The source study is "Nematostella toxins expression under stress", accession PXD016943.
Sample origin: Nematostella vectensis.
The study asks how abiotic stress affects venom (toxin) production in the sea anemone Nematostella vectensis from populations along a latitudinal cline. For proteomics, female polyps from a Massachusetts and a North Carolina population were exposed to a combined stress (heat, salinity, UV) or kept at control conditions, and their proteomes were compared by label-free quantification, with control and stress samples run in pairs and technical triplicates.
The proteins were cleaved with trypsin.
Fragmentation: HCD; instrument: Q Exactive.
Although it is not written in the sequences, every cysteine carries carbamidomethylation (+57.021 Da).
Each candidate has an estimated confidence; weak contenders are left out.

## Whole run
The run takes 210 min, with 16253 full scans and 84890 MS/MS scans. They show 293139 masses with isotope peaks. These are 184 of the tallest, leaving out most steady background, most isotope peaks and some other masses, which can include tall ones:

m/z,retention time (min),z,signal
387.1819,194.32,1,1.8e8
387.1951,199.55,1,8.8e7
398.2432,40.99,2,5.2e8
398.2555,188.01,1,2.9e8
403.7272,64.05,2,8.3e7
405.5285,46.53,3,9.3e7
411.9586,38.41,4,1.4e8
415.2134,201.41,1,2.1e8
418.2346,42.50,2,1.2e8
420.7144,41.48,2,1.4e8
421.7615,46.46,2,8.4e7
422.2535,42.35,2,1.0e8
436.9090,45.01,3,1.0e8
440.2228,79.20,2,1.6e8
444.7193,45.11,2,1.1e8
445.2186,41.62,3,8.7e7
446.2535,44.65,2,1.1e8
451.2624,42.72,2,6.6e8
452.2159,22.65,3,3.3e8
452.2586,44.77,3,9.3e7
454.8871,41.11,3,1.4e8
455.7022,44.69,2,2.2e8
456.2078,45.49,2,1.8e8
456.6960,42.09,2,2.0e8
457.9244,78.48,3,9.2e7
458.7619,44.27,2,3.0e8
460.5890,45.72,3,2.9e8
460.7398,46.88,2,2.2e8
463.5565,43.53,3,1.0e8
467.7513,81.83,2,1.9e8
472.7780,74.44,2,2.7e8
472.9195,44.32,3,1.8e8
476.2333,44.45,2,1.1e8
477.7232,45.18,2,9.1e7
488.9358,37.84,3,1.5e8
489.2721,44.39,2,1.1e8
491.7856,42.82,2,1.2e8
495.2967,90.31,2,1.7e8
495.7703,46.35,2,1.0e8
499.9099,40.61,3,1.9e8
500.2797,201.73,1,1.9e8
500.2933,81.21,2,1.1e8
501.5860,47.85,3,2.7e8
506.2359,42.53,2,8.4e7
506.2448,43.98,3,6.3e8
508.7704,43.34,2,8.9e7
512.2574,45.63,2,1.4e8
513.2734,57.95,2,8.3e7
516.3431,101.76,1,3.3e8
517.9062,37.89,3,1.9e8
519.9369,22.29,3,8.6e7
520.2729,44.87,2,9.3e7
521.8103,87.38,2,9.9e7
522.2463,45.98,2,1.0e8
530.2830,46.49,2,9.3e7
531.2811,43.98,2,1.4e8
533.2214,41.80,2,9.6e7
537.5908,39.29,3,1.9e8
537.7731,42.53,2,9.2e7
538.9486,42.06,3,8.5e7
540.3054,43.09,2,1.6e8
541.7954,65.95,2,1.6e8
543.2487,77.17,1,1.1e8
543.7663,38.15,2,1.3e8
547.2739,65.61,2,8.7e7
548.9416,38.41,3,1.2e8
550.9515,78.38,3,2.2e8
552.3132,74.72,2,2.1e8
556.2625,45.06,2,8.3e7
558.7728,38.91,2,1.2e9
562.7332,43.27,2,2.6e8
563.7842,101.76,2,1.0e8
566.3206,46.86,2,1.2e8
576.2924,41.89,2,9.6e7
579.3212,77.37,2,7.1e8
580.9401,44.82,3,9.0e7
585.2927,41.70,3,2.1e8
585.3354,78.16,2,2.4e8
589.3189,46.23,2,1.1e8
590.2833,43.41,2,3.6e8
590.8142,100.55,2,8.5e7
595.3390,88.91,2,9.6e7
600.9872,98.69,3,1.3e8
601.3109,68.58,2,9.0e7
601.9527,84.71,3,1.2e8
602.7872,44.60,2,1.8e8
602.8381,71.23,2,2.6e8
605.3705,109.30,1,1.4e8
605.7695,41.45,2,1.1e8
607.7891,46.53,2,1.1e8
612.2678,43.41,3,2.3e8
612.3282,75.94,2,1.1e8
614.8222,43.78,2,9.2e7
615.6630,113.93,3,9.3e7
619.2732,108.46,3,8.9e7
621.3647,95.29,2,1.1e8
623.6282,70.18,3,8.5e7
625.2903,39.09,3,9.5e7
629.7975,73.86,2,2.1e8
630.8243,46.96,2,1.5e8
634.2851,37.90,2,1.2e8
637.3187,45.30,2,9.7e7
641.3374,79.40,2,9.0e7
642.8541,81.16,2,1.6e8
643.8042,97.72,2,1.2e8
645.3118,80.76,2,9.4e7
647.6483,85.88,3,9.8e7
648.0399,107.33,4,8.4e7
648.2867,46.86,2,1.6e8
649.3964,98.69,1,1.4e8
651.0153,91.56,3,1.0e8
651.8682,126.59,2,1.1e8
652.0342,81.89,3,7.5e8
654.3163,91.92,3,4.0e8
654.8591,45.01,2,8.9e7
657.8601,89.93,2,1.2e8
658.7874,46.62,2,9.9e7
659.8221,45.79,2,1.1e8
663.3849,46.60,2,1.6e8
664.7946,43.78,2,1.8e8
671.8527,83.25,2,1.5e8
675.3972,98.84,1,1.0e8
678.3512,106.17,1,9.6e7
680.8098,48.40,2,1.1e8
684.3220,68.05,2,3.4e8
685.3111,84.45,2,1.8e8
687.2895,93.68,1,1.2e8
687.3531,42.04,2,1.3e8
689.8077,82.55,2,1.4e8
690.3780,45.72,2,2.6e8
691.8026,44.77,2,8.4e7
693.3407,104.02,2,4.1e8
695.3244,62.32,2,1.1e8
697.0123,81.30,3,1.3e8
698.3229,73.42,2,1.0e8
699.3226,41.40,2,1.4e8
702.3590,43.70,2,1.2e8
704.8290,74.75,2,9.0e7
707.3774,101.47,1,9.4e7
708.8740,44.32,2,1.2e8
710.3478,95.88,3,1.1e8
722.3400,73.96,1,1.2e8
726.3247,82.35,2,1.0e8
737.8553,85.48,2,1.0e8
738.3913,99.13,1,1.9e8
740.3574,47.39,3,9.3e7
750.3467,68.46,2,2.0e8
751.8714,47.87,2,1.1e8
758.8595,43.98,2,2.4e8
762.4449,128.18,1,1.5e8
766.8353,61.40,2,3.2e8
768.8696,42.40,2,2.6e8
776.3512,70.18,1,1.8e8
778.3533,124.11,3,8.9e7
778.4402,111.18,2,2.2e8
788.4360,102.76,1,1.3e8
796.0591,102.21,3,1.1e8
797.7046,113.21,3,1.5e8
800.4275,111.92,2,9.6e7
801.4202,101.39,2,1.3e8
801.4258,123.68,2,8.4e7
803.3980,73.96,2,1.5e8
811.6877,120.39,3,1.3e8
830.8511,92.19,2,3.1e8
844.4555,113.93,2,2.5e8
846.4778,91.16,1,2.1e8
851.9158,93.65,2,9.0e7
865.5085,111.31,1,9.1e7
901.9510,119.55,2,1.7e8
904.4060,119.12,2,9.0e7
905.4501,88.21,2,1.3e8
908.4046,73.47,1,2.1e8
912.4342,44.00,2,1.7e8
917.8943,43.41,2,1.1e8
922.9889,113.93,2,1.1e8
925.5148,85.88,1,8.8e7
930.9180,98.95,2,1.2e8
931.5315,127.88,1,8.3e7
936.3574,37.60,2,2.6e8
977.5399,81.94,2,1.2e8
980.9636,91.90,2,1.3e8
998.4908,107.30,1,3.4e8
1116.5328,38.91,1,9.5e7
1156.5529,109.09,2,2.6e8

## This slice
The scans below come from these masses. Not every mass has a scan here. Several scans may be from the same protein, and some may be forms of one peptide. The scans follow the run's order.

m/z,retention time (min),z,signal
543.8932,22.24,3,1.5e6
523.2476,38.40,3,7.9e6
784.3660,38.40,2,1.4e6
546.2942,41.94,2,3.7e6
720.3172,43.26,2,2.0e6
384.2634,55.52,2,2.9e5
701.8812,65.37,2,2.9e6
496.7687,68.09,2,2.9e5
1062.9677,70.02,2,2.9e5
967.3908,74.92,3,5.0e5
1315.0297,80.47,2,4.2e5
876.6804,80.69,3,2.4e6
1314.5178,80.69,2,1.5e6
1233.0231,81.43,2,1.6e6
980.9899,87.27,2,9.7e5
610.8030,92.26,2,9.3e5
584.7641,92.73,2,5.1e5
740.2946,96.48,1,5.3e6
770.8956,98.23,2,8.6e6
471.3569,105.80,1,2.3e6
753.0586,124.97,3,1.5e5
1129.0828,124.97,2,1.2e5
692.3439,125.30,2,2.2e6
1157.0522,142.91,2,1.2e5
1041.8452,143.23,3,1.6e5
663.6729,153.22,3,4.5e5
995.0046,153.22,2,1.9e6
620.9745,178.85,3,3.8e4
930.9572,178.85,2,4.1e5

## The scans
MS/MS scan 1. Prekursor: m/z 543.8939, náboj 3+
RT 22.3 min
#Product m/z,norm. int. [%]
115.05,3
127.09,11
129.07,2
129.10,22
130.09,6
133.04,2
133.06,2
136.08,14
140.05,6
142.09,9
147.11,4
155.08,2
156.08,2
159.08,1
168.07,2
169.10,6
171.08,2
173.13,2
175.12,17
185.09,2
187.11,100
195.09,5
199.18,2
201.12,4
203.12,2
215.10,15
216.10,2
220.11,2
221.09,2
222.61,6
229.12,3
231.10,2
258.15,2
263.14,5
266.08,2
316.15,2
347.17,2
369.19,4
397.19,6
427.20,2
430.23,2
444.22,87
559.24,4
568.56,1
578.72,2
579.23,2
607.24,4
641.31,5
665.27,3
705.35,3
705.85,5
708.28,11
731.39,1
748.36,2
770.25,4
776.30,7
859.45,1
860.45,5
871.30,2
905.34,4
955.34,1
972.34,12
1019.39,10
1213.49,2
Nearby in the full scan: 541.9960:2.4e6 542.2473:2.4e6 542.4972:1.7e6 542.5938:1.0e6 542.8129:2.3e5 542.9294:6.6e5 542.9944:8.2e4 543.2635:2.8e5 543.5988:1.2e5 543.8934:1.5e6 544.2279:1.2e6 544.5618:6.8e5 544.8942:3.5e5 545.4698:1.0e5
Peak annotations:
  175.12 y1
  347.17 y3
  444.22 y4
  222.61 y4++
  559.24 y5
  776.30 y7
  905.34 y8
  1019.39 y9
  578.72 y10++
  1213.49 y11
  607.24 y11++
  708.28 y13++
  215.10 b2
  316.15 b3
  427.20 y4-NH3
  187.11 a2
  127.09 int. PG-CO
  155.08 int. PG
  159.08 int. TG
  173.13 int. VT-CO
  195.09 int. GH
  201.12 int. VT
  397.19 int. TTGH
  133.04 imm(C(cam))
  579.23 y10++ M+1
Interpretation: DVTTGHNEGCDPGDR (99%)

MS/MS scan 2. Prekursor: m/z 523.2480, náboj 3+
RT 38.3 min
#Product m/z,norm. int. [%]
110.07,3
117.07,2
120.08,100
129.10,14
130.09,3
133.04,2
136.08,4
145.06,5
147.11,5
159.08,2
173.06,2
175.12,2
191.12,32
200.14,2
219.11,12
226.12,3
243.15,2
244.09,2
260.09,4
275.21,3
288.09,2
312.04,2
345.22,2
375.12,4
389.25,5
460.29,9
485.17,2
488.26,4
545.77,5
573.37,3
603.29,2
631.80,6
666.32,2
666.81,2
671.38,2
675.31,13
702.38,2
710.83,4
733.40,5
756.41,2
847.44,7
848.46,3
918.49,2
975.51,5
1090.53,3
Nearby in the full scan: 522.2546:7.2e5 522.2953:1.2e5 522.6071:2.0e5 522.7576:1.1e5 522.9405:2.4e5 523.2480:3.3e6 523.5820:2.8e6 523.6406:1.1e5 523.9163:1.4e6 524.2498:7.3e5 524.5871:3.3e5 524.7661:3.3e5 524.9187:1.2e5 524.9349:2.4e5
Peak annotations:
  147.11 y1
  275.21 y2
  389.25 y3
  460.29 y4
  573.37 y5
  733.40 y6
  847.44 y7
  918.49 y8
  975.51 y9
  488.26 y9++
  1090.53 y10
  545.77 y10++
  631.80 y12++
  675.31 y13++
  710.83 y14++
  219.11 b2
  129.10 y1-H2O
  130.09 y1-NH3
  191.12 a2
  117.07 int. SG-CO
  145.06 int. SG
  159.08 int. AS
  173.06 int. GD
  243.15 int. NK
  244.09 int. DGA
  260.09 int. SGD
  288.09 int. GDD
  375.12 int. SGDD
  120.08 imm(F)
  133.04 imm(C(cam))
Interpretation: FASGDDGANCIANKK (99%)

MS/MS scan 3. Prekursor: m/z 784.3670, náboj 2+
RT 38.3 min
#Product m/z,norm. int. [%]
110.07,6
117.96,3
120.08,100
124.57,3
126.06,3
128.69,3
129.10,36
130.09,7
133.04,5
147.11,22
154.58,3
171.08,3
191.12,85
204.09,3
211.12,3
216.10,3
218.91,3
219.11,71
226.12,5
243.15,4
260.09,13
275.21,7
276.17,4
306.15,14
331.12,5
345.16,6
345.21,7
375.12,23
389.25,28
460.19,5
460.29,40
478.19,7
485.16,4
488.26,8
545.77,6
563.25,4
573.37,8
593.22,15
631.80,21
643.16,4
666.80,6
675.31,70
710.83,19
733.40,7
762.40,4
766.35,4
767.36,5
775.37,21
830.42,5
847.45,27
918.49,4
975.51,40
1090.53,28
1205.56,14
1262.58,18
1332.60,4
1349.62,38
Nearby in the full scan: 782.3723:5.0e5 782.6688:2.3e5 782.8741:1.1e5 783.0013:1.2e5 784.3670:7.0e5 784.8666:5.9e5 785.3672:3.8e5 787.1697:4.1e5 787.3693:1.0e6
Same neutral mass as scan 2, at another charge and at about the same time. Shared peaks include scan 2's y8, y9, y9++, y10, y10++, y12++, y13++ and y14++.
Peak annotations:
  147.11 y1
  275.21 y2
  389.25 y3
  460.29 y4
  573.37 y5
  733.40 y6
  847.45 y7
  918.49 y8
  975.51 y9
  488.26 y9++
  1090.53 y10
  545.77 y10++
  1205.56 y11
  1262.58 y12
  631.80 y12++
  1349.62 y13
  675.31 y13++
  710.83 y14++
  219.11 b2
  306.15 b3
  478.19 b5
  593.22 b6
  129.10 y1-H2O
  130.09 y1-NH3
  830.42 y7-NH3
  1332.60 y13-NH3
  666.80 y13-NH3++
  345.16 b4-H2O
  191.12 a2
  775.37 precursor-H2O++
  216.10 int. ASG
  243.15 int. NK
  260.09 int. SGD
  331.12 int. ASGD
  375.12 int. SGDD
  120.08 imm(F)
  133.04 imm(C(cam))
Interpretation: FASGDDGANCIANKK (99%)

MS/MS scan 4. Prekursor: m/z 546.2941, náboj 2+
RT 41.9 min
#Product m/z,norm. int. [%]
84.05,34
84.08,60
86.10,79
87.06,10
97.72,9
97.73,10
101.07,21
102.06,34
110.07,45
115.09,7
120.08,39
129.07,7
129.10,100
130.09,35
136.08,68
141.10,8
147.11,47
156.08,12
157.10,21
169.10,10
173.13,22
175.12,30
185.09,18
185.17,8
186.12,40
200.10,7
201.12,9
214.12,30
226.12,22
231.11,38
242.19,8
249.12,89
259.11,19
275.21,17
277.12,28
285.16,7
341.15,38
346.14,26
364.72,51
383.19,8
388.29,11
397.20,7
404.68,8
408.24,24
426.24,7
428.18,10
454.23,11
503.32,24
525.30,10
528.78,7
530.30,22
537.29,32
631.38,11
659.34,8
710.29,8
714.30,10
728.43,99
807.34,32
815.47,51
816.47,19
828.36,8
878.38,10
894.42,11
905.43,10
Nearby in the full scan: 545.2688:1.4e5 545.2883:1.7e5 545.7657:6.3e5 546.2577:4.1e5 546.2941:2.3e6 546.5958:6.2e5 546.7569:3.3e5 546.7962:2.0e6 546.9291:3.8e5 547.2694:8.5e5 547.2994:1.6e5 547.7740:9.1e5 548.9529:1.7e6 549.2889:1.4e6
Peak annotations:
  147.11 y1
  275.21 y2
  388.29 y3
  503.32 y4
  631.38 y5
  728.43 y6
  364.72 y6++
  815.47 y7
  408.24 y7++
  277.12 b2
  129.10 y1-H2O
  130.09 y1-NH3
  259.11 b2-H2O
  346.14 b3-H2O
  102.06 a1
  249.12 a2
  537.29 precursor-H2O++
  157.10 int. SP-CO
  185.09 int. SP
  226.12 int. PQ
  242.19 int. IK
  341.15 int. PQD
  428.18 int. SPQD
  454.23 int. PQDI
  84.05 imm(E-H2O)
  84.08 imm(K-NH3)
  86.10 imm(L/I)
  101.07 imm(Q)
  120.08 imm(F)
Interpretation: EFSPQDIKK (99%)

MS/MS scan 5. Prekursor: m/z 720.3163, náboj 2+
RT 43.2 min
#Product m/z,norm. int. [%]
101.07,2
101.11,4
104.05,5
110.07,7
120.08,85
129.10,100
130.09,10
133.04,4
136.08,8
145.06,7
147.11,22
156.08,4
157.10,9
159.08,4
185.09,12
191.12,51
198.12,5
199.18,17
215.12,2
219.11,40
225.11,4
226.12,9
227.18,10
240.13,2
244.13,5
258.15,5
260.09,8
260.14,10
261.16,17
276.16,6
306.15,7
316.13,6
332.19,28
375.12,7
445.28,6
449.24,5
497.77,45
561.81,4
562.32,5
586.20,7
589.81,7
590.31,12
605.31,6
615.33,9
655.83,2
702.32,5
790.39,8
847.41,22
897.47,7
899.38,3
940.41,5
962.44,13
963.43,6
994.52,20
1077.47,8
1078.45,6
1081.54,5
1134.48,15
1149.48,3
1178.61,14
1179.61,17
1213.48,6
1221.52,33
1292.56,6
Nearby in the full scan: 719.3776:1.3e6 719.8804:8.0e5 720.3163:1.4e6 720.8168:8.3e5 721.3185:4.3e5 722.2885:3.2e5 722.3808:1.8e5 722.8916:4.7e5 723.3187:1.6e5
Relative to scan 3, the neutral mass is about 128.10 Da lighter. Recurring here: that scan's b2, b3 and y1. Moved by the same mass: scan 3's y3 to 261.16 (y2 here), y4 to 332.19 (y3 here), y5 to 445.28 (y4 here), y6 to 605.31 (y5 here), y8 to 790.39 (y7 here).
Peak annotations:
  147.11 y1
  261.16 y2
  332.19 y3
  445.28 y4
  605.31 y5
  790.39 y7
  847.41 y8
  962.44 y9
  1077.47 y10
  1134.48 y11
  1221.52 y12
  1292.56 y13
  219.11 b2
  306.15 b3
  129.10 y1-H2O
  130.09 y1-NH3
  244.13 y2-NH3
  702.32 y6-NH3
  191.12 a2
  145.06 int. SG
  159.08 int. AS
  260.09 int. SGD
  375.12 int. SGDD
  101.11 imm(K)
  120.08 imm(F)
  133.04 imm(C(cam))
Interpretation: FASGDDGANCIANK (99%)

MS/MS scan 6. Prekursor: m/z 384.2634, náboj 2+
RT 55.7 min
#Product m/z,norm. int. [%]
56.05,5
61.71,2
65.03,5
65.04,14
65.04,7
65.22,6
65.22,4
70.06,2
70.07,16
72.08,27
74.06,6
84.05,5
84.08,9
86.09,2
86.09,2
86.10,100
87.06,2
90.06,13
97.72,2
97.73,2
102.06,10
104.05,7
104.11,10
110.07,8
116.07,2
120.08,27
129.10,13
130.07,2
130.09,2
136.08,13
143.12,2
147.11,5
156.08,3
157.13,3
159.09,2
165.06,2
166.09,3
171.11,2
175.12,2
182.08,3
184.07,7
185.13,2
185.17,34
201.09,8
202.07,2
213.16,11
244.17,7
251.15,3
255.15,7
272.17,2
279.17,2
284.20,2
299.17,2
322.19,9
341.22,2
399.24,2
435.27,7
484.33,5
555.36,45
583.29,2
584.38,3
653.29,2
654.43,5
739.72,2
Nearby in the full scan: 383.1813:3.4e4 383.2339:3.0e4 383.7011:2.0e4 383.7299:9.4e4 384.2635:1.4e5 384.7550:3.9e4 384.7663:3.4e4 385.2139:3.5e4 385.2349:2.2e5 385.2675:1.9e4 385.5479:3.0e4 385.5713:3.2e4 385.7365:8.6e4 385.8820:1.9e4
Peak annotations:
  175.12 y1
  272.17 y2
  484.33 y4
  555.36 y5
  654.43 y6
  213.16 b2
  284.20 b3
  255.15 y2-NH3
  185.17 a2
  143.12 int. VA-CO
  171.11 int. VA
  70.07 imm(P)
  72.08 imm(V)
  86.10 imm(L/I)
Interpretation: IVAVLPR (95%)

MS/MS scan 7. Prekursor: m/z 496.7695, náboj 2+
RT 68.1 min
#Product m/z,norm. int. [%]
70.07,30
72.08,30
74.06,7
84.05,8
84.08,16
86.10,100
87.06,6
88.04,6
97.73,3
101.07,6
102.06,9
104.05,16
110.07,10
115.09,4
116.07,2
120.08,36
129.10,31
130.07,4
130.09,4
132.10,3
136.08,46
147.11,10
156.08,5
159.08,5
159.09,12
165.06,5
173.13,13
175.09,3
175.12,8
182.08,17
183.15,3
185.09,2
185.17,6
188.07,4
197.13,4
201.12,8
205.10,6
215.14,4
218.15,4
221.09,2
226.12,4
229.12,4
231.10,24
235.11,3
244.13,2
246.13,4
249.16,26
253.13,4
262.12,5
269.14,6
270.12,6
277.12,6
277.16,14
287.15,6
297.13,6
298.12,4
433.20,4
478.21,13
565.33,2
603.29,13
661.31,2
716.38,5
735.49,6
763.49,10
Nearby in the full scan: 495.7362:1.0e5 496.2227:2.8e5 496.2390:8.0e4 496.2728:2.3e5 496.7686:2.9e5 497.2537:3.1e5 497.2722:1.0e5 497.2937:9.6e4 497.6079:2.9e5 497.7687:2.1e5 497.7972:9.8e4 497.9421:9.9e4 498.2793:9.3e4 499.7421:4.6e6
Peak annotations:
  147.11 y1
  603.29 y5
  716.38 y6
  277.16 b2
  129.10 y1-H2O
  130.09 y1-NH3
  244.13 y2-NH3
  249.16 a2
  70.07 imm(P)
  84.08 imm(K-NH3)
  86.10 imm(L/I)
  87.06 imm(N)
  104.05 imm(M)
  136.08 imm(Y)
Interpretation: LYLPMNNK (85%)

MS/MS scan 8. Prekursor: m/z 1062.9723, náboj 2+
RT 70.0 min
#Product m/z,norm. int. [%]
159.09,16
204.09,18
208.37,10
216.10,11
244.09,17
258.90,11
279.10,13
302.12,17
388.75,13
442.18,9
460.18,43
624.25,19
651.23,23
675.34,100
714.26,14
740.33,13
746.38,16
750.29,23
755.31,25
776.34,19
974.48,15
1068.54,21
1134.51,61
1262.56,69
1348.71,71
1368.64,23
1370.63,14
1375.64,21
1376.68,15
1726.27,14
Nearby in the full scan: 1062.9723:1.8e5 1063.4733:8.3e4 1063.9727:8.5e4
Peak annotations:
  675.34 y7
  746.38 y8
  1262.56 y12
  1375.64 y13
  244.09 b2
  651.23 b5
  750.29 b6
  216.10 a2
Interpretation: NEYEDVIQCNNAPSSGTAR (90%)

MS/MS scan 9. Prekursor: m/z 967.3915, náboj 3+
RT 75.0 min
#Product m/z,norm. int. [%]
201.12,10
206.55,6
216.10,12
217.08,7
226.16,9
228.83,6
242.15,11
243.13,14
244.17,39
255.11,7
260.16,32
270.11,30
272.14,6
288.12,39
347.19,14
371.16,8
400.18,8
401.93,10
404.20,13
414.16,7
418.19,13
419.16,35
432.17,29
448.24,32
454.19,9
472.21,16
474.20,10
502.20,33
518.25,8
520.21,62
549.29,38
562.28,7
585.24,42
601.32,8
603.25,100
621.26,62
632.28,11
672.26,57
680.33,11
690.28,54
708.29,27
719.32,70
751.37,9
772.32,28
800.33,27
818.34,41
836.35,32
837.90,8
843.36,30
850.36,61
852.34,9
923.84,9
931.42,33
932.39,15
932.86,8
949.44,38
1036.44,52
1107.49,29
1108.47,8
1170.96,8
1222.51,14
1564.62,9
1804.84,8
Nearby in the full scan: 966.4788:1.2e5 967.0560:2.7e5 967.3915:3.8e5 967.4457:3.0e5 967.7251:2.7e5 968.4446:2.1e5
Peak annotations:
  244.17 y2
  404.20 y3
  518.25 y4
  632.28 y5
  719.32 y6
  850.36 y7
  1036.44 y8
  1107.49 y9
  1222.51 y10
  272.14 b2
  432.17 b3
  772.32 b6
  843.36 b7
  1564.62 b14
  932.86 b17++
  226.16 y2-H2O
  603.25 y10-NH3++
  255.11 b2-NH3
  414.16 b3-H2O
  923.84 b17-H2O++
Interpretation: DRCPGWASSGECSNNN(deam)AWMSNNCPK (45%); or DRCPGWASSGECSNNNAWMSNNCPK selected as M+1 (30%); or DRCPGWASSGECSN(deam)NNAWMSNNCPK (5%); or DRCPGWASSGECSNN(deam)NAWMSNNCPK (5%)

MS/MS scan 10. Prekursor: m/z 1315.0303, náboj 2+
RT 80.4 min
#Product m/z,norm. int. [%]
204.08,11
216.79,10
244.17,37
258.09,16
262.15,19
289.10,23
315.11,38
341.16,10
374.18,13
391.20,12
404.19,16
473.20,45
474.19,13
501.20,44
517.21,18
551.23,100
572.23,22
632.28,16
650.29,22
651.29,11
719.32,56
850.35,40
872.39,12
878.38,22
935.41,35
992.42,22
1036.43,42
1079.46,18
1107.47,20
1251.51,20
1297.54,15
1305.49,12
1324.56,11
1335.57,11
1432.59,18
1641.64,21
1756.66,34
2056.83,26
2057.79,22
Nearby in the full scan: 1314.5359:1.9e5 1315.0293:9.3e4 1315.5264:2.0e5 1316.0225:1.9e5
Peak annotations:
  244.17 y2
  404.19 y3
  632.28 y5
  719.32 y6
  850.35 y7
  1036.43 y8
  1107.47 y9
  1335.57 y11
  258.09 b2
  315.11 b3
  501.20 b4
  572.23 b5
  1432.59 y12-NH3
  473.20 a4
  1305.49 precursor-H2O++
  341.16 int. PGW
Interpretation: CPGWASSGECSNNNAWMSNNCPK selected as M+1 (70%); or CPGWASSGECSN(deam)NNAWMSNNCPK (15%)

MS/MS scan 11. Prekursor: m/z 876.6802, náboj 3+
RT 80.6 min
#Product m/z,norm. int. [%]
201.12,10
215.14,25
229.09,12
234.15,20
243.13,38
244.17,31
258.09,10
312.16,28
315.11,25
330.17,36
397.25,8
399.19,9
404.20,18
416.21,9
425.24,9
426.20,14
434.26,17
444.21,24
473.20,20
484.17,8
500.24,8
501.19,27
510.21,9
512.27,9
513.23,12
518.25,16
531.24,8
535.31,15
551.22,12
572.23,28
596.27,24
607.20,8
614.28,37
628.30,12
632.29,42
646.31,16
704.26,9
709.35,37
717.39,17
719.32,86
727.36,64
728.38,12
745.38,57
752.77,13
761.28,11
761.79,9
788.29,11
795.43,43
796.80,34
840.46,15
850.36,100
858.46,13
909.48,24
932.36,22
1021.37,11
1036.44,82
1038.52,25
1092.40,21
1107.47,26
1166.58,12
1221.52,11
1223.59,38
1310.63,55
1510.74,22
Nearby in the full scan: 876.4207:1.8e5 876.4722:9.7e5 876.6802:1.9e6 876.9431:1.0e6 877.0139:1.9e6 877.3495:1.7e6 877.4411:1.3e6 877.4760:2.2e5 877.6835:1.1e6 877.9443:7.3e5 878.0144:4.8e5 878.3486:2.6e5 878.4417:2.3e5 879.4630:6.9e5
Peak annotations:
  244.17 y2
  404.20 y3
  518.25 y4
  632.29 y5
  719.32 y6
  850.36 y7
  1036.44 y8
  1107.47 y9
  1221.52 y10
  258.09 b2
  315.11 b3
  501.19 b4
  572.23 b5
  932.36 b9
  1092.40 b10
  510.21 y8-NH3++
  473.20 a4
Interpretation: CPGWASSGECSNNNAWMSNNCPK (99%)

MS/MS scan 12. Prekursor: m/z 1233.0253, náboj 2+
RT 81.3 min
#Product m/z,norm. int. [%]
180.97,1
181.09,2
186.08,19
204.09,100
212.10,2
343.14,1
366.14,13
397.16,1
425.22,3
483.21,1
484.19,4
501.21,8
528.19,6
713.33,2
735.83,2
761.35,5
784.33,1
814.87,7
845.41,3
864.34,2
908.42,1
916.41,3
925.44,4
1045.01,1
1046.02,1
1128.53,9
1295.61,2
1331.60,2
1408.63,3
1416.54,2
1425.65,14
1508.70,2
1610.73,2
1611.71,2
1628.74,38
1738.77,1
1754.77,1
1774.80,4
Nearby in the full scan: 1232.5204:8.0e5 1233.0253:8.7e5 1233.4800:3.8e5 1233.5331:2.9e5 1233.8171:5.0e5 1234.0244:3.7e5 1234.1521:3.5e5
Peak annotations: -
Interpretation: no reliable match

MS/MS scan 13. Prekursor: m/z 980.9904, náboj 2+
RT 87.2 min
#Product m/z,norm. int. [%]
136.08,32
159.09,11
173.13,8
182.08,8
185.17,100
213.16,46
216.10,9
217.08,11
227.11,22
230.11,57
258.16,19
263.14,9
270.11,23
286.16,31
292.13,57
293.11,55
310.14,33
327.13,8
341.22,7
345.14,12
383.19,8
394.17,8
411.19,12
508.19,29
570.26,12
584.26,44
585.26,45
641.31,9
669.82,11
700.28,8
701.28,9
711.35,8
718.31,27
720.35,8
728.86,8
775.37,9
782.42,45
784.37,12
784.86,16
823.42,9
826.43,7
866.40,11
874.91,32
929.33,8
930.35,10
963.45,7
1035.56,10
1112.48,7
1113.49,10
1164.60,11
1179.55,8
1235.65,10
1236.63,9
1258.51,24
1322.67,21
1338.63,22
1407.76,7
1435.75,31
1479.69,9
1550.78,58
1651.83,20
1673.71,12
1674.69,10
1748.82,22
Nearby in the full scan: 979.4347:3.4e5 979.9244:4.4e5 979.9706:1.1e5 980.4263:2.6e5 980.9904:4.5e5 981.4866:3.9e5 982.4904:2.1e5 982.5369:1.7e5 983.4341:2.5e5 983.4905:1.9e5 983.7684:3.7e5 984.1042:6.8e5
Peak annotations:
  182.08 y1
  310.14 y2
  411.19 y3
  1179.55 y11
  1748.82 y17
  874.91 y17++
  213.16 b2
  782.42 b8
  1035.56 b11
  1164.60 b12
  1235.65 b13
  1322.67 b14
  1435.75 b15
  1550.78 b16
  1651.83 b17
  292.13 y2-H2O
  293.11 y2-NH3
  394.17 y3-NH3
  866.40 y17-NH3++
  185.17 a2
  1407.76 a15
  217.08 int. DT
  230.11 int. TQ
  270.11 int. GPD
  345.14 int. DTQ
  383.19 int. IGPD
  136.08 imm(Y)
Interpretation: VIGPDSGRPGVEASLDTQY (99%)

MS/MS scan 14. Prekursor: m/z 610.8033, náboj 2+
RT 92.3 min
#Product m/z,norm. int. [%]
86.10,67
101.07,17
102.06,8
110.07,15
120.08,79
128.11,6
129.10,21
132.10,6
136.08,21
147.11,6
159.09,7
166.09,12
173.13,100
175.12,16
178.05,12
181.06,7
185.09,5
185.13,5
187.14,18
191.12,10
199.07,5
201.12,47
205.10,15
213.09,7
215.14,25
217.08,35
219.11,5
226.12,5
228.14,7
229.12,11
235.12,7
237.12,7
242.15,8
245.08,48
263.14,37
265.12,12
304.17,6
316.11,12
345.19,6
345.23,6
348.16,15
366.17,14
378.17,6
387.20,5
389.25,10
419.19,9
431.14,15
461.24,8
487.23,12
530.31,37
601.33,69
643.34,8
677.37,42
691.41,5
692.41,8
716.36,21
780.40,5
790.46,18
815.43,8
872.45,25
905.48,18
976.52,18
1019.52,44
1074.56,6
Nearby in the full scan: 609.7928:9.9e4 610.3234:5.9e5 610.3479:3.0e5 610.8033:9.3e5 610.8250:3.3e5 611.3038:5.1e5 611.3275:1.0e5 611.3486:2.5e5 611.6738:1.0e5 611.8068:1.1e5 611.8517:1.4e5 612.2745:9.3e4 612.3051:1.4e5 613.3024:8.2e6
Peak annotations:
  175.12 y1
  345.23 y3
  530.31 y5
  677.37 y6
  790.46 y7
  905.48 y8
  976.52 y9
  245.08 b2
  316.11 b3
  431.14 b4
  217.08 a2
  86.10 imm(L/I)
  101.07 imm(Q)
  102.06 imm(E)
  120.08 imm(F)
Interpretation: DEADLFGQAVR (99%)
Another precursor seems to contribute: TVFGVDPDLTR (2+, m/z 610.32): b2 201.12, y3 389.25, y5 601.33, y6 716.36, y7 815.43, y8 872.45, y9 1019.52

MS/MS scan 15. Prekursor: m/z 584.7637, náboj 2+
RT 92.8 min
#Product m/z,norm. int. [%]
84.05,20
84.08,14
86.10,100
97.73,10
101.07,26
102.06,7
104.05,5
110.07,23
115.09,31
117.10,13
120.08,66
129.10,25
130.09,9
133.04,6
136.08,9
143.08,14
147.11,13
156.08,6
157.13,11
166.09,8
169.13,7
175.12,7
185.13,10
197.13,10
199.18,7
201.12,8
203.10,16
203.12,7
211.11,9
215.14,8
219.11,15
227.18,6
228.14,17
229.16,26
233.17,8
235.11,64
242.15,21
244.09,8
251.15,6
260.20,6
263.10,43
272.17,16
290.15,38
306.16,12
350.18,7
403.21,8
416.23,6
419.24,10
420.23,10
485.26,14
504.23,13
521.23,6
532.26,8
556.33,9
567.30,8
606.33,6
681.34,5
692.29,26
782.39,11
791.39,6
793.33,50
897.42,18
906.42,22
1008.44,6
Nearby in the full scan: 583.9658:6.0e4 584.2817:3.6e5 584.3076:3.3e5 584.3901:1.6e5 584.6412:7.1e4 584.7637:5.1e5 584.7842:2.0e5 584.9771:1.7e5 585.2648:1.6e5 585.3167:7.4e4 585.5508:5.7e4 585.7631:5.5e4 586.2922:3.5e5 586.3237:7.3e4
Peak annotations:
  175.12 y1
  272.17 y2
  403.21 y3
  532.26 y4
  692.29 y5
  793.33 y6
  906.42 y7
  263.10 b2
  235.11 a2
  197.13 int. LT-H2O
  215.14 int. LT
  84.05 imm(E-H2O)
  86.10 imm(L/I)
  102.06 imm(E)
  104.05 imm(M)
  120.08 imm(F)
  133.04 imm(C(cam))
Interpretation: DFLTCEMPR (99%)

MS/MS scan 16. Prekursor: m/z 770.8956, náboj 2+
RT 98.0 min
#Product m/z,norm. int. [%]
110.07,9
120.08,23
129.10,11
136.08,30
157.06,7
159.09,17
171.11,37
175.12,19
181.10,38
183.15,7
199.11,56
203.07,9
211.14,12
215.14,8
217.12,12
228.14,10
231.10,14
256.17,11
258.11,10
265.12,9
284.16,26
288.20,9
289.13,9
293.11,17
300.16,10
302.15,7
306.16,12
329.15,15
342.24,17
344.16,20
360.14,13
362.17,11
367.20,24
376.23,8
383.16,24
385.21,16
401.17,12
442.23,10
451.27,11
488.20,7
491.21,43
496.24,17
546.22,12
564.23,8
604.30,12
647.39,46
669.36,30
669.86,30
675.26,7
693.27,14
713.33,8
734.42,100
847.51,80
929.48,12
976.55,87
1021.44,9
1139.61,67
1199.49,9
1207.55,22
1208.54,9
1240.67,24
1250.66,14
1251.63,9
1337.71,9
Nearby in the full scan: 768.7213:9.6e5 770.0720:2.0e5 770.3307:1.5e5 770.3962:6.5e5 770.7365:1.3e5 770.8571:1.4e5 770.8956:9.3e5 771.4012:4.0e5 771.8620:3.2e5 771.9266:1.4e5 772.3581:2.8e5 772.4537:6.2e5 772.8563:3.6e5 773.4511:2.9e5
Peak annotations:
  175.12 y1
  288.20 y2
  451.27 y3
  647.39 y5
  734.42 y6
  847.51 y7
  976.55 y8
  1139.61 y9
  1240.67 y10
  1337.71 y11
  669.36 y11++
  203.07 b2
  401.17 b4
  564.23 b5
  693.27 b6
  383.16 b4-H2O
  546.22 b5-H2O
  675.26 b6-H2O
  171.11 int. PT-CO
  181.10 int. PT-H2O
  199.11 int. PT
  265.12 int. TY
  284.16 int. SPV
  293.11 int. YE
  344.16 int. PTY-H2O
  362.17 int. PTY
  376.23 int. VYL
  491.21 int. PTYE
  604.30 int. PTYEI
  136.08 imm(Y)
  669.86 y11++ M+1
Interpretation: SDPTYEISPVYLR selected as M+1 (99%)

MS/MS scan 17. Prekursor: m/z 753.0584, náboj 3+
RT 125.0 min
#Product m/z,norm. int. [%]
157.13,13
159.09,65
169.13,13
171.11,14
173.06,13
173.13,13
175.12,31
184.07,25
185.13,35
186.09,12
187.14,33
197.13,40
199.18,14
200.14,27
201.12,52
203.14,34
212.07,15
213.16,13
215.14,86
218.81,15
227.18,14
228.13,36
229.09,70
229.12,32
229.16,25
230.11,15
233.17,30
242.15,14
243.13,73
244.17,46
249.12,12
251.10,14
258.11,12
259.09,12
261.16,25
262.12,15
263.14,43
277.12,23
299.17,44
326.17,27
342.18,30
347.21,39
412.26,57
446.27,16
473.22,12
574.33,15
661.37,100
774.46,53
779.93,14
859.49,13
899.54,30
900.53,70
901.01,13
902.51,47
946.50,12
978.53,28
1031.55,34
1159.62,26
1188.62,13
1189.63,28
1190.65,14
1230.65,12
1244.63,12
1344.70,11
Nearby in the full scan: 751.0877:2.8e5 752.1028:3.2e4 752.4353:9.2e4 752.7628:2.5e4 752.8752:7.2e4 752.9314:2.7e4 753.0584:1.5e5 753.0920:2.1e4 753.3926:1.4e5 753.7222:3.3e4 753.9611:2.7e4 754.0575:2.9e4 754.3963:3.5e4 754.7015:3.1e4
Peak annotations:
  175.12 y1
  347.21 y3
  446.27 y4
  574.33 y5
  661.37 y6
  774.46 y7
  902.51 y8
  1031.55 y9
  1159.62 y10
  1230.65 y11
  1344.70 y12
  229.09 b2
  342.18 b3
  212.07 b2-NH3
  299.17 int. INA
  412.26 int. LINA
Interpretation: NNLEESLINAQEQLSQVTAR (99%)

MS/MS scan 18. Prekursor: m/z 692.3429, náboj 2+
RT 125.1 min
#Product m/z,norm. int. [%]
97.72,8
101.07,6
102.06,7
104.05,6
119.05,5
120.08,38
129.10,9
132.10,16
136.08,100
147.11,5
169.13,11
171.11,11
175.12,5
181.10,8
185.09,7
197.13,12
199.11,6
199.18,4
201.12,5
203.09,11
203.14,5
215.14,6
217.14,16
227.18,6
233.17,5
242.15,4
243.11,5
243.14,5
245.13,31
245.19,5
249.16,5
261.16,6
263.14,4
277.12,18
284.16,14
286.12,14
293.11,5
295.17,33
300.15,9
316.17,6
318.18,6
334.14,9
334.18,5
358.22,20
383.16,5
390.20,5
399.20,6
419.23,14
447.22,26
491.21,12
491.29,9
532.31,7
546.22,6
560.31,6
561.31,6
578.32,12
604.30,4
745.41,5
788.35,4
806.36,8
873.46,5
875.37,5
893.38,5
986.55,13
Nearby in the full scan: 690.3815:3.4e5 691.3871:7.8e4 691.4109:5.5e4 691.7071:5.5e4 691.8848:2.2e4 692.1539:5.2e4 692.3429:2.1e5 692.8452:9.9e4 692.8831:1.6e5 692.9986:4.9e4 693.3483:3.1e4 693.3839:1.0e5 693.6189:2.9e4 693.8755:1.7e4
Peak annotations:
  132.10 y1
  295.17 y2
  491.29 y4
  578.32 y5
  806.36 b7
  893.38 b8
  560.31 y5-H2O
  383.16 b4-H2O
  546.22 b5-H2O
  788.35 b7-H2O
  875.37 b8-H2O
  284.16 int. SPV
  447.22 int. SPVY
  491.21 int. PTYE
  604.30 int. PTYEI
  102.06 imm(E)
  136.08 imm(Y)
Interpretation: SDPTYEISPVYL (80%)

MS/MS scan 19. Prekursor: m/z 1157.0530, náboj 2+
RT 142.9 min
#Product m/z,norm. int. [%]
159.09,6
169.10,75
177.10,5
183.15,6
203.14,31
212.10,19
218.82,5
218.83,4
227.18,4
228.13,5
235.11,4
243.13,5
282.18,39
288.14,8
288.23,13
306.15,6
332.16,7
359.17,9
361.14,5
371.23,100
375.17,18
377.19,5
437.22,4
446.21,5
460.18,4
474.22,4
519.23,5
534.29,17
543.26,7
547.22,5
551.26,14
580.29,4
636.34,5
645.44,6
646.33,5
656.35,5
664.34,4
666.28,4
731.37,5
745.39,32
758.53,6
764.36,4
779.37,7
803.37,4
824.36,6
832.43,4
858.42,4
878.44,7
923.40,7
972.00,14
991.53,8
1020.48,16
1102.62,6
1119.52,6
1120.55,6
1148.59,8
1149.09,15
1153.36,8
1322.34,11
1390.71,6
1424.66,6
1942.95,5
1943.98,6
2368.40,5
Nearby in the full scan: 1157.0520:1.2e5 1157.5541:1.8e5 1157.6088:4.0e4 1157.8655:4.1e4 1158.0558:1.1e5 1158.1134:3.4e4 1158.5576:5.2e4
Peak annotations:
  203.14 y2
  371.23 y4
  534.29 y5
  745.39 y7
  832.43 y8
  1390.71 y14
  306.15 b3
  377.19 b4
  923.40 b9
  1119.52 b11
  1424.66 b14
  288.14 b3-H2O
  359.17 b4-H2O
  446.21 b5-H2O
  177.10 a2
  282.18 int. PAL
  332.16 int. YPA
  375.17 int. PNY
  460.18 int. TGWD
  543.26 int. PNYPA
  656.35 int. PNYPAL
  159.09 imm(W)
Interpretation: GFTASTGWDPVTGFGSPNYPALA (90%)

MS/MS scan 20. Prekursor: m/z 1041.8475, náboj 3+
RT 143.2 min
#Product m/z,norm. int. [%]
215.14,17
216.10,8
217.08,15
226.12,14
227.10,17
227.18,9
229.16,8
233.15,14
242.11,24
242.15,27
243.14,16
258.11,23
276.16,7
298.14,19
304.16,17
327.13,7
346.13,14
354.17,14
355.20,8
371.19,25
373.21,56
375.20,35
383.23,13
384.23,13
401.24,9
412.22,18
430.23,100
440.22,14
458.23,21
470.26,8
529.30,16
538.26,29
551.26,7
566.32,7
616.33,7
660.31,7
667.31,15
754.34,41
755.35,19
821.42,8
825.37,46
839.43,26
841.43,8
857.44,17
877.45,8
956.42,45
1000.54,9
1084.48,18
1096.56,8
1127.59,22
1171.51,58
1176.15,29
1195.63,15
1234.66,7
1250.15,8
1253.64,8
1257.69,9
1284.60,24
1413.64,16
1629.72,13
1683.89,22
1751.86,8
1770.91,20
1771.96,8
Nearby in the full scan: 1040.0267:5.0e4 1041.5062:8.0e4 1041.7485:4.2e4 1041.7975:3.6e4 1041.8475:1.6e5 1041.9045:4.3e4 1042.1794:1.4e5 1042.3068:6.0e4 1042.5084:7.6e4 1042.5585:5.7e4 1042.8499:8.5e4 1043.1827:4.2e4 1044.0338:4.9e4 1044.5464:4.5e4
Peak annotations:
  304.16 y2
  375.20 y3
  538.26 y4
  667.31 y5
  754.34 y6
  825.37 y7
  956.42 y8
  1084.48 y9
  1171.51 y10
  1284.60 y11
  1413.64 y12
  1629.72 y14
  258.11 b3
  371.19 b4
  458.23 b5
  839.43 b9
  1096.56 b12
  1195.63 b13
  440.22 b5-H2O
  821.42 b9-H2O
  1234.66 b14-H2O
  430.23 a5
  215.14 int. EI-CO
  216.10 int. QS
  217.08 int. SE
  242.15 int. LQ
  243.14 int. EI
  346.13 int. SEE
  412.22 int. LSPN
Interpretation: EGALSPNAVGSIVGLQSEEISQMASEYAER selected as M+1 (98%)

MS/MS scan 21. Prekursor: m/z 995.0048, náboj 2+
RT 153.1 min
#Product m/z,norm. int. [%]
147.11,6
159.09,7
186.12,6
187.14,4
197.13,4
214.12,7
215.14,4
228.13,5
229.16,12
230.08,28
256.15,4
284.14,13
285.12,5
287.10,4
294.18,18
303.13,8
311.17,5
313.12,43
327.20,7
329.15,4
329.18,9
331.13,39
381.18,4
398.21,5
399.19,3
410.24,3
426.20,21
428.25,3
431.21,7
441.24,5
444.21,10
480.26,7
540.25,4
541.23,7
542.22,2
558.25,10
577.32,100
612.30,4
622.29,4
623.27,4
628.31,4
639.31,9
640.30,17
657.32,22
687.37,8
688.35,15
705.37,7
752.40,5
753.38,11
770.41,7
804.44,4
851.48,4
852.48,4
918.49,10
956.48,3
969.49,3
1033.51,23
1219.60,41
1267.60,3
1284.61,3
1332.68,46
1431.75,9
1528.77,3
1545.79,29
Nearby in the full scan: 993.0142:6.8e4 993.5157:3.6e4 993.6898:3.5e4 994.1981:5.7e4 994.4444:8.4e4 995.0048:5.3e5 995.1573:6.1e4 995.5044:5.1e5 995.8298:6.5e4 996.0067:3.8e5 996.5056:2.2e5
Peak annotations:
  147.11 y1
  294.18 y2
  480.26 y3
  577.32 y4
  705.37 y5
  804.44 y6
  918.49 y7
  1033.51 y8
  1219.60 y9
  1332.68 y10
  1431.75 y11
  1545.79 y12
  230.08 b2
  331.13 b3
  444.21 b4
  558.25 b5
  657.32 b6
  770.41 b7
  956.48 b8
  688.35 y5-NH3
  1528.77 y12-NH3
  313.12 b3-H2O
  426.20 b4-H2O
  540.25 b5-H2O
  541.23 b5-NH3
  639.31 b6-H2O
  640.30 b6-NH3
  752.40 b7-H2O
  753.38 b7-NH3
  1267.60 b11-NH3
  303.13 a3
  186.12 int. NV-CO
  187.14 int. TI-CO
  197.13 int. TI-H2O
  214.12 int. NV
  215.14 int. TI
  228.13 int. IN
  256.15 int. PW-CO
  284.14 int. PW
  311.17 int. NTI-H2O
  327.20 int. INV
  329.15 int. DNV
  329.18 int. NTI
  428.25 int. TINV
  431.21 int. PWF
  159.09 imm(W)
Interpretation: DNTINVLWDNVQPWFK (99%)

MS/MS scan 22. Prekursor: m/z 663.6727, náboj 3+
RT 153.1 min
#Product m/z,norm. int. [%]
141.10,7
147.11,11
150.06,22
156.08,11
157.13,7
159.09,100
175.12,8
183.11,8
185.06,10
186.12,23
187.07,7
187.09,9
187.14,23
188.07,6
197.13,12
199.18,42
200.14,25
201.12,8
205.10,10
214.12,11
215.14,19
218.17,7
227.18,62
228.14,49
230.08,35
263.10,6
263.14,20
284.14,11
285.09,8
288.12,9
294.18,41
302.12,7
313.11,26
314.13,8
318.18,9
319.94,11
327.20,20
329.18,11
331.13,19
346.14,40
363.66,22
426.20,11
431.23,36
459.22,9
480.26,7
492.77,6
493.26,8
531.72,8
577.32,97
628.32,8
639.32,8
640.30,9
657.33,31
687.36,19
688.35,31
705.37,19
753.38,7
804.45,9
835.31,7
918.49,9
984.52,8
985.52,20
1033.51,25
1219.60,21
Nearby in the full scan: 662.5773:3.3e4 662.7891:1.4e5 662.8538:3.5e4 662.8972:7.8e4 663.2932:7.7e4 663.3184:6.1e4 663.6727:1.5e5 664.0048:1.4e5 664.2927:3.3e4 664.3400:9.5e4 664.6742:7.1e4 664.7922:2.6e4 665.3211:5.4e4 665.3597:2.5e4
The same neutral mass as scan 21, in a different charge state and at about the same time. Shared peaks include scan 21's y2, y3, y4, y5, y6, y7, y8 and y9.
Peak annotations:
  147.11 y1
  294.18 y2
  480.26 y3
  577.32 y4
  705.37 y5
  804.45 y6
  918.49 y7
  1033.51 y8
  1219.60 y9
  230.08 b2
  331.13 b3
  657.33 b6
  688.35 y5-NH3
  313.11 b3-H2O
  426.20 b4-H2O
  639.32 b6-H2O
  640.30 b6-NH3
  753.38 b7-NH3
  186.12 int. NV-CO
  187.14 int. TI-CO
  197.13 int. TI-H2O
  200.14 int. IN-CO
  214.12 int. NV
  215.14 int. TI
  228.14 int. IN
  284.14 int. PW
  302.12 int. WD
  327.20 int. INV
  329.18 int. NTI
  159.09 imm(W)
Interpretation: DNTINVLWDNVQPWFK (99%)

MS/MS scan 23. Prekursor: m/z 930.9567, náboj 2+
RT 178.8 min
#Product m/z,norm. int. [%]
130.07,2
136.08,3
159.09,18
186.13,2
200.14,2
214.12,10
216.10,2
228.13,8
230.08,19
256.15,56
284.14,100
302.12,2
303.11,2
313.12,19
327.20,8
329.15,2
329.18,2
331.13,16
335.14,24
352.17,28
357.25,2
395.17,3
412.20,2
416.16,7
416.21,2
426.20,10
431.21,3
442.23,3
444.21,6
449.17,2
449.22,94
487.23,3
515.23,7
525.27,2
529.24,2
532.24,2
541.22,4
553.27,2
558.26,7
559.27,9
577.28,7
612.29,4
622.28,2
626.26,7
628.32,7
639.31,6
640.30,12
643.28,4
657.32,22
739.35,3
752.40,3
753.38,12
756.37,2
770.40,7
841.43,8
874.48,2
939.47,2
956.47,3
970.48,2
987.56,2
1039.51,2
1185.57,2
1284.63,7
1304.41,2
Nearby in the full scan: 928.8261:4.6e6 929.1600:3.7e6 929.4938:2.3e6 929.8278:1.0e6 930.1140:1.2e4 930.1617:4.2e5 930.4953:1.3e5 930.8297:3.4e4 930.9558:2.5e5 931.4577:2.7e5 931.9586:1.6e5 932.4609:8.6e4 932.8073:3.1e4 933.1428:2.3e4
Relative to scan 21, this peptide measures about 128.10 Da lighter. Shared peaks include scan 21's b2, b3, b4, b5, b6, b7 and b8. Moved by the same mass: that scan's y3 to 352.17 (y2 here), y4 to 449.22 (y3 here), y5 to 577.28 (y4 here).
Peak annotations:
  352.17 y2
  449.22 y3
  577.28 y4
  230.08 b2
  331.13 b3
  444.21 b4
  558.26 b5
  657.32 b6
  770.40 b7
  956.47 b8
  1185.57 b10
  1284.63 b11
  431.21 y3-H2O
  559.27 y4-H2O
  313.12 b3-H2O
  426.20 b4-H2O
  541.22 b5-NH3
  639.31 b6-H2O
  640.30 b6-NH3
  752.40 b7-H2O
  753.38 b7-NH3
  939.47 b8-NH3
  186.13 int. NV-CO
  200.14 int. IN-CO
  214.12 int. NV
  216.10 int. NT
  228.13 int. IN
  256.15 int. PW-CO
  284.14 int. PW
  302.12 int. WD
  327.20 int. INV
  329.15 int. DNV
  329.18 int. NTI
  412.20 int. QPW
  416.16 int. WDN
  515.23 int. WDNV
  529.24 int. LWDN
  159.09 imm(W)
Interpretation: DNTINVLWDNVQPWF (99%)

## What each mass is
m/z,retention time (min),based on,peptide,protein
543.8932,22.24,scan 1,DVTTGHNEGCDPGDR,Tripeptidyl-peptidase 1 (A7S3J9)
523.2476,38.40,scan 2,FASGDDGANCIANKK,Tripeptidyl-peptidase 1 (A7S3J9)
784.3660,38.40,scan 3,FASGDDGANCIANKK,Tripeptidyl-peptidase 1 (A7S3J9)
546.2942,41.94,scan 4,EFSPQDIKK,Metalloendopeptidase (A7RZN5)
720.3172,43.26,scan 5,FASGDDGANCIANK,Tripeptidyl-peptidase 1 (A7S3J9)
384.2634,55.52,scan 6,IVAVLPR,Coiled-coil domain-containing protein 93 (A7RQW5)
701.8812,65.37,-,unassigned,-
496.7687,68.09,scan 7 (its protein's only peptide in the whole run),LYLPMNNK,CFA20 domain-containing protein (A7SJZ7) (rests on one peptide)
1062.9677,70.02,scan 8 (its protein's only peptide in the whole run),NEYEDVIQCNNAPSSGTAR,Cytosol aminopeptidase domain-containing protein (A7SGM8) (rests on one peptide)
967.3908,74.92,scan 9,DRCPGWASSGECSNNN(deam)AWMSNNCPK (uncertain),Metalloendopeptidase (A7RZN5)
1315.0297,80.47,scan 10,CPGWASSGECSNNNAWMSNNCPK selected as M+1 (uncertain),Metalloendopeptidase (A7RZN5)
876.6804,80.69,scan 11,CPGWASSGECSNNNAWMSNNCPK,Metalloendopeptidase (A7RZN5)
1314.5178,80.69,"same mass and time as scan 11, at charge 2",CPGWASSGECSNNNAWMSNNCPK,Metalloendopeptidase (A7RZN5)
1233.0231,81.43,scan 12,unassigned,-
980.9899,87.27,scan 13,VIGPDSGRPGVEASLDTQY,Tripeptidyl-peptidase 1 (A7S3J9)
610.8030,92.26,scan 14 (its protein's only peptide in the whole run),DEADLFGQAVR,WH1 domain-containing protein (A7S4T4) (rests on one peptide)
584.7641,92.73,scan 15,DFLTCEMPR,Tripeptidyl-peptidase 1 (A7S3J9)
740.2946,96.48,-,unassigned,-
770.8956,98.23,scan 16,SDPTYEISPVYLR selected as M+1,Metalloendopeptidase (A7RZN5)
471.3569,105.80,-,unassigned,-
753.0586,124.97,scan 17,NNLEESLINAQEQLSQVTAR,Coiled-coil domain-containing protein 93 (A7RQW5)
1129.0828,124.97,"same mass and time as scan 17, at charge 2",NNLEESLINAQEQLSQVTAR,Coiled-coil domain-containing protein 93 (A7RQW5)
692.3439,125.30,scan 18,SDPTYEISPVYL (uncertain),"Metalloendopeptidase (A7RZN5), if the peptide is right"
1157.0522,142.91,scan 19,GFTASTGWDPVTGFGSPNYPALA,Tripeptidyl-peptidase 1 (A7S3J9)
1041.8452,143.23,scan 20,EGALSPNAVGSIVGLQSEEISQMASEYAER selected as M+1,Coiled-coil domain-containing protein 93 (A7RQW5)
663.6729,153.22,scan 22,DNTINVLWDNVQPWFK,Metalloendopeptidase (A7RZN5)
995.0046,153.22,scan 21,DNTINVLWDNVQPWFK,Metalloendopeptidase (A7RZN5)
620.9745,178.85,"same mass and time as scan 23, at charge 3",DNTINVLWDNVQPWF,Metalloendopeptidase (A7RZN5)
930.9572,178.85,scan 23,DNTINVLWDNVQPWF,Metalloendopeptidase (A7RZN5)

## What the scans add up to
- Scans 1, 2, 3, 5, 13, 15 and 19: 6 peptides of Tripeptidyl-peptidase 1 (NEMVEDRAFT_v1g242624, A7S3J9). These scans cover residues 131-139, 282-300, 377-391 and 534-571 of its 576 residues.
- Scans 4, 9, 10, 11, 16, 21, 22 and 23: 6 peptides of Metalloendopeptidase (NEMVEDRAFT_v1g98917, A7RZN5). These scans cover residues 94-109, 154-175 and 200-224 of its 282 residues. Scan 18 may belong here too.
- Scans 6, 17 and 20: 3 peptides of Coiled-coil domain-containing protein 93 (NEMVEDRAFT_v1g90329, A7RQW5). These scans cover residues 76-82, 250-279 and 326-345 of its 604 residues.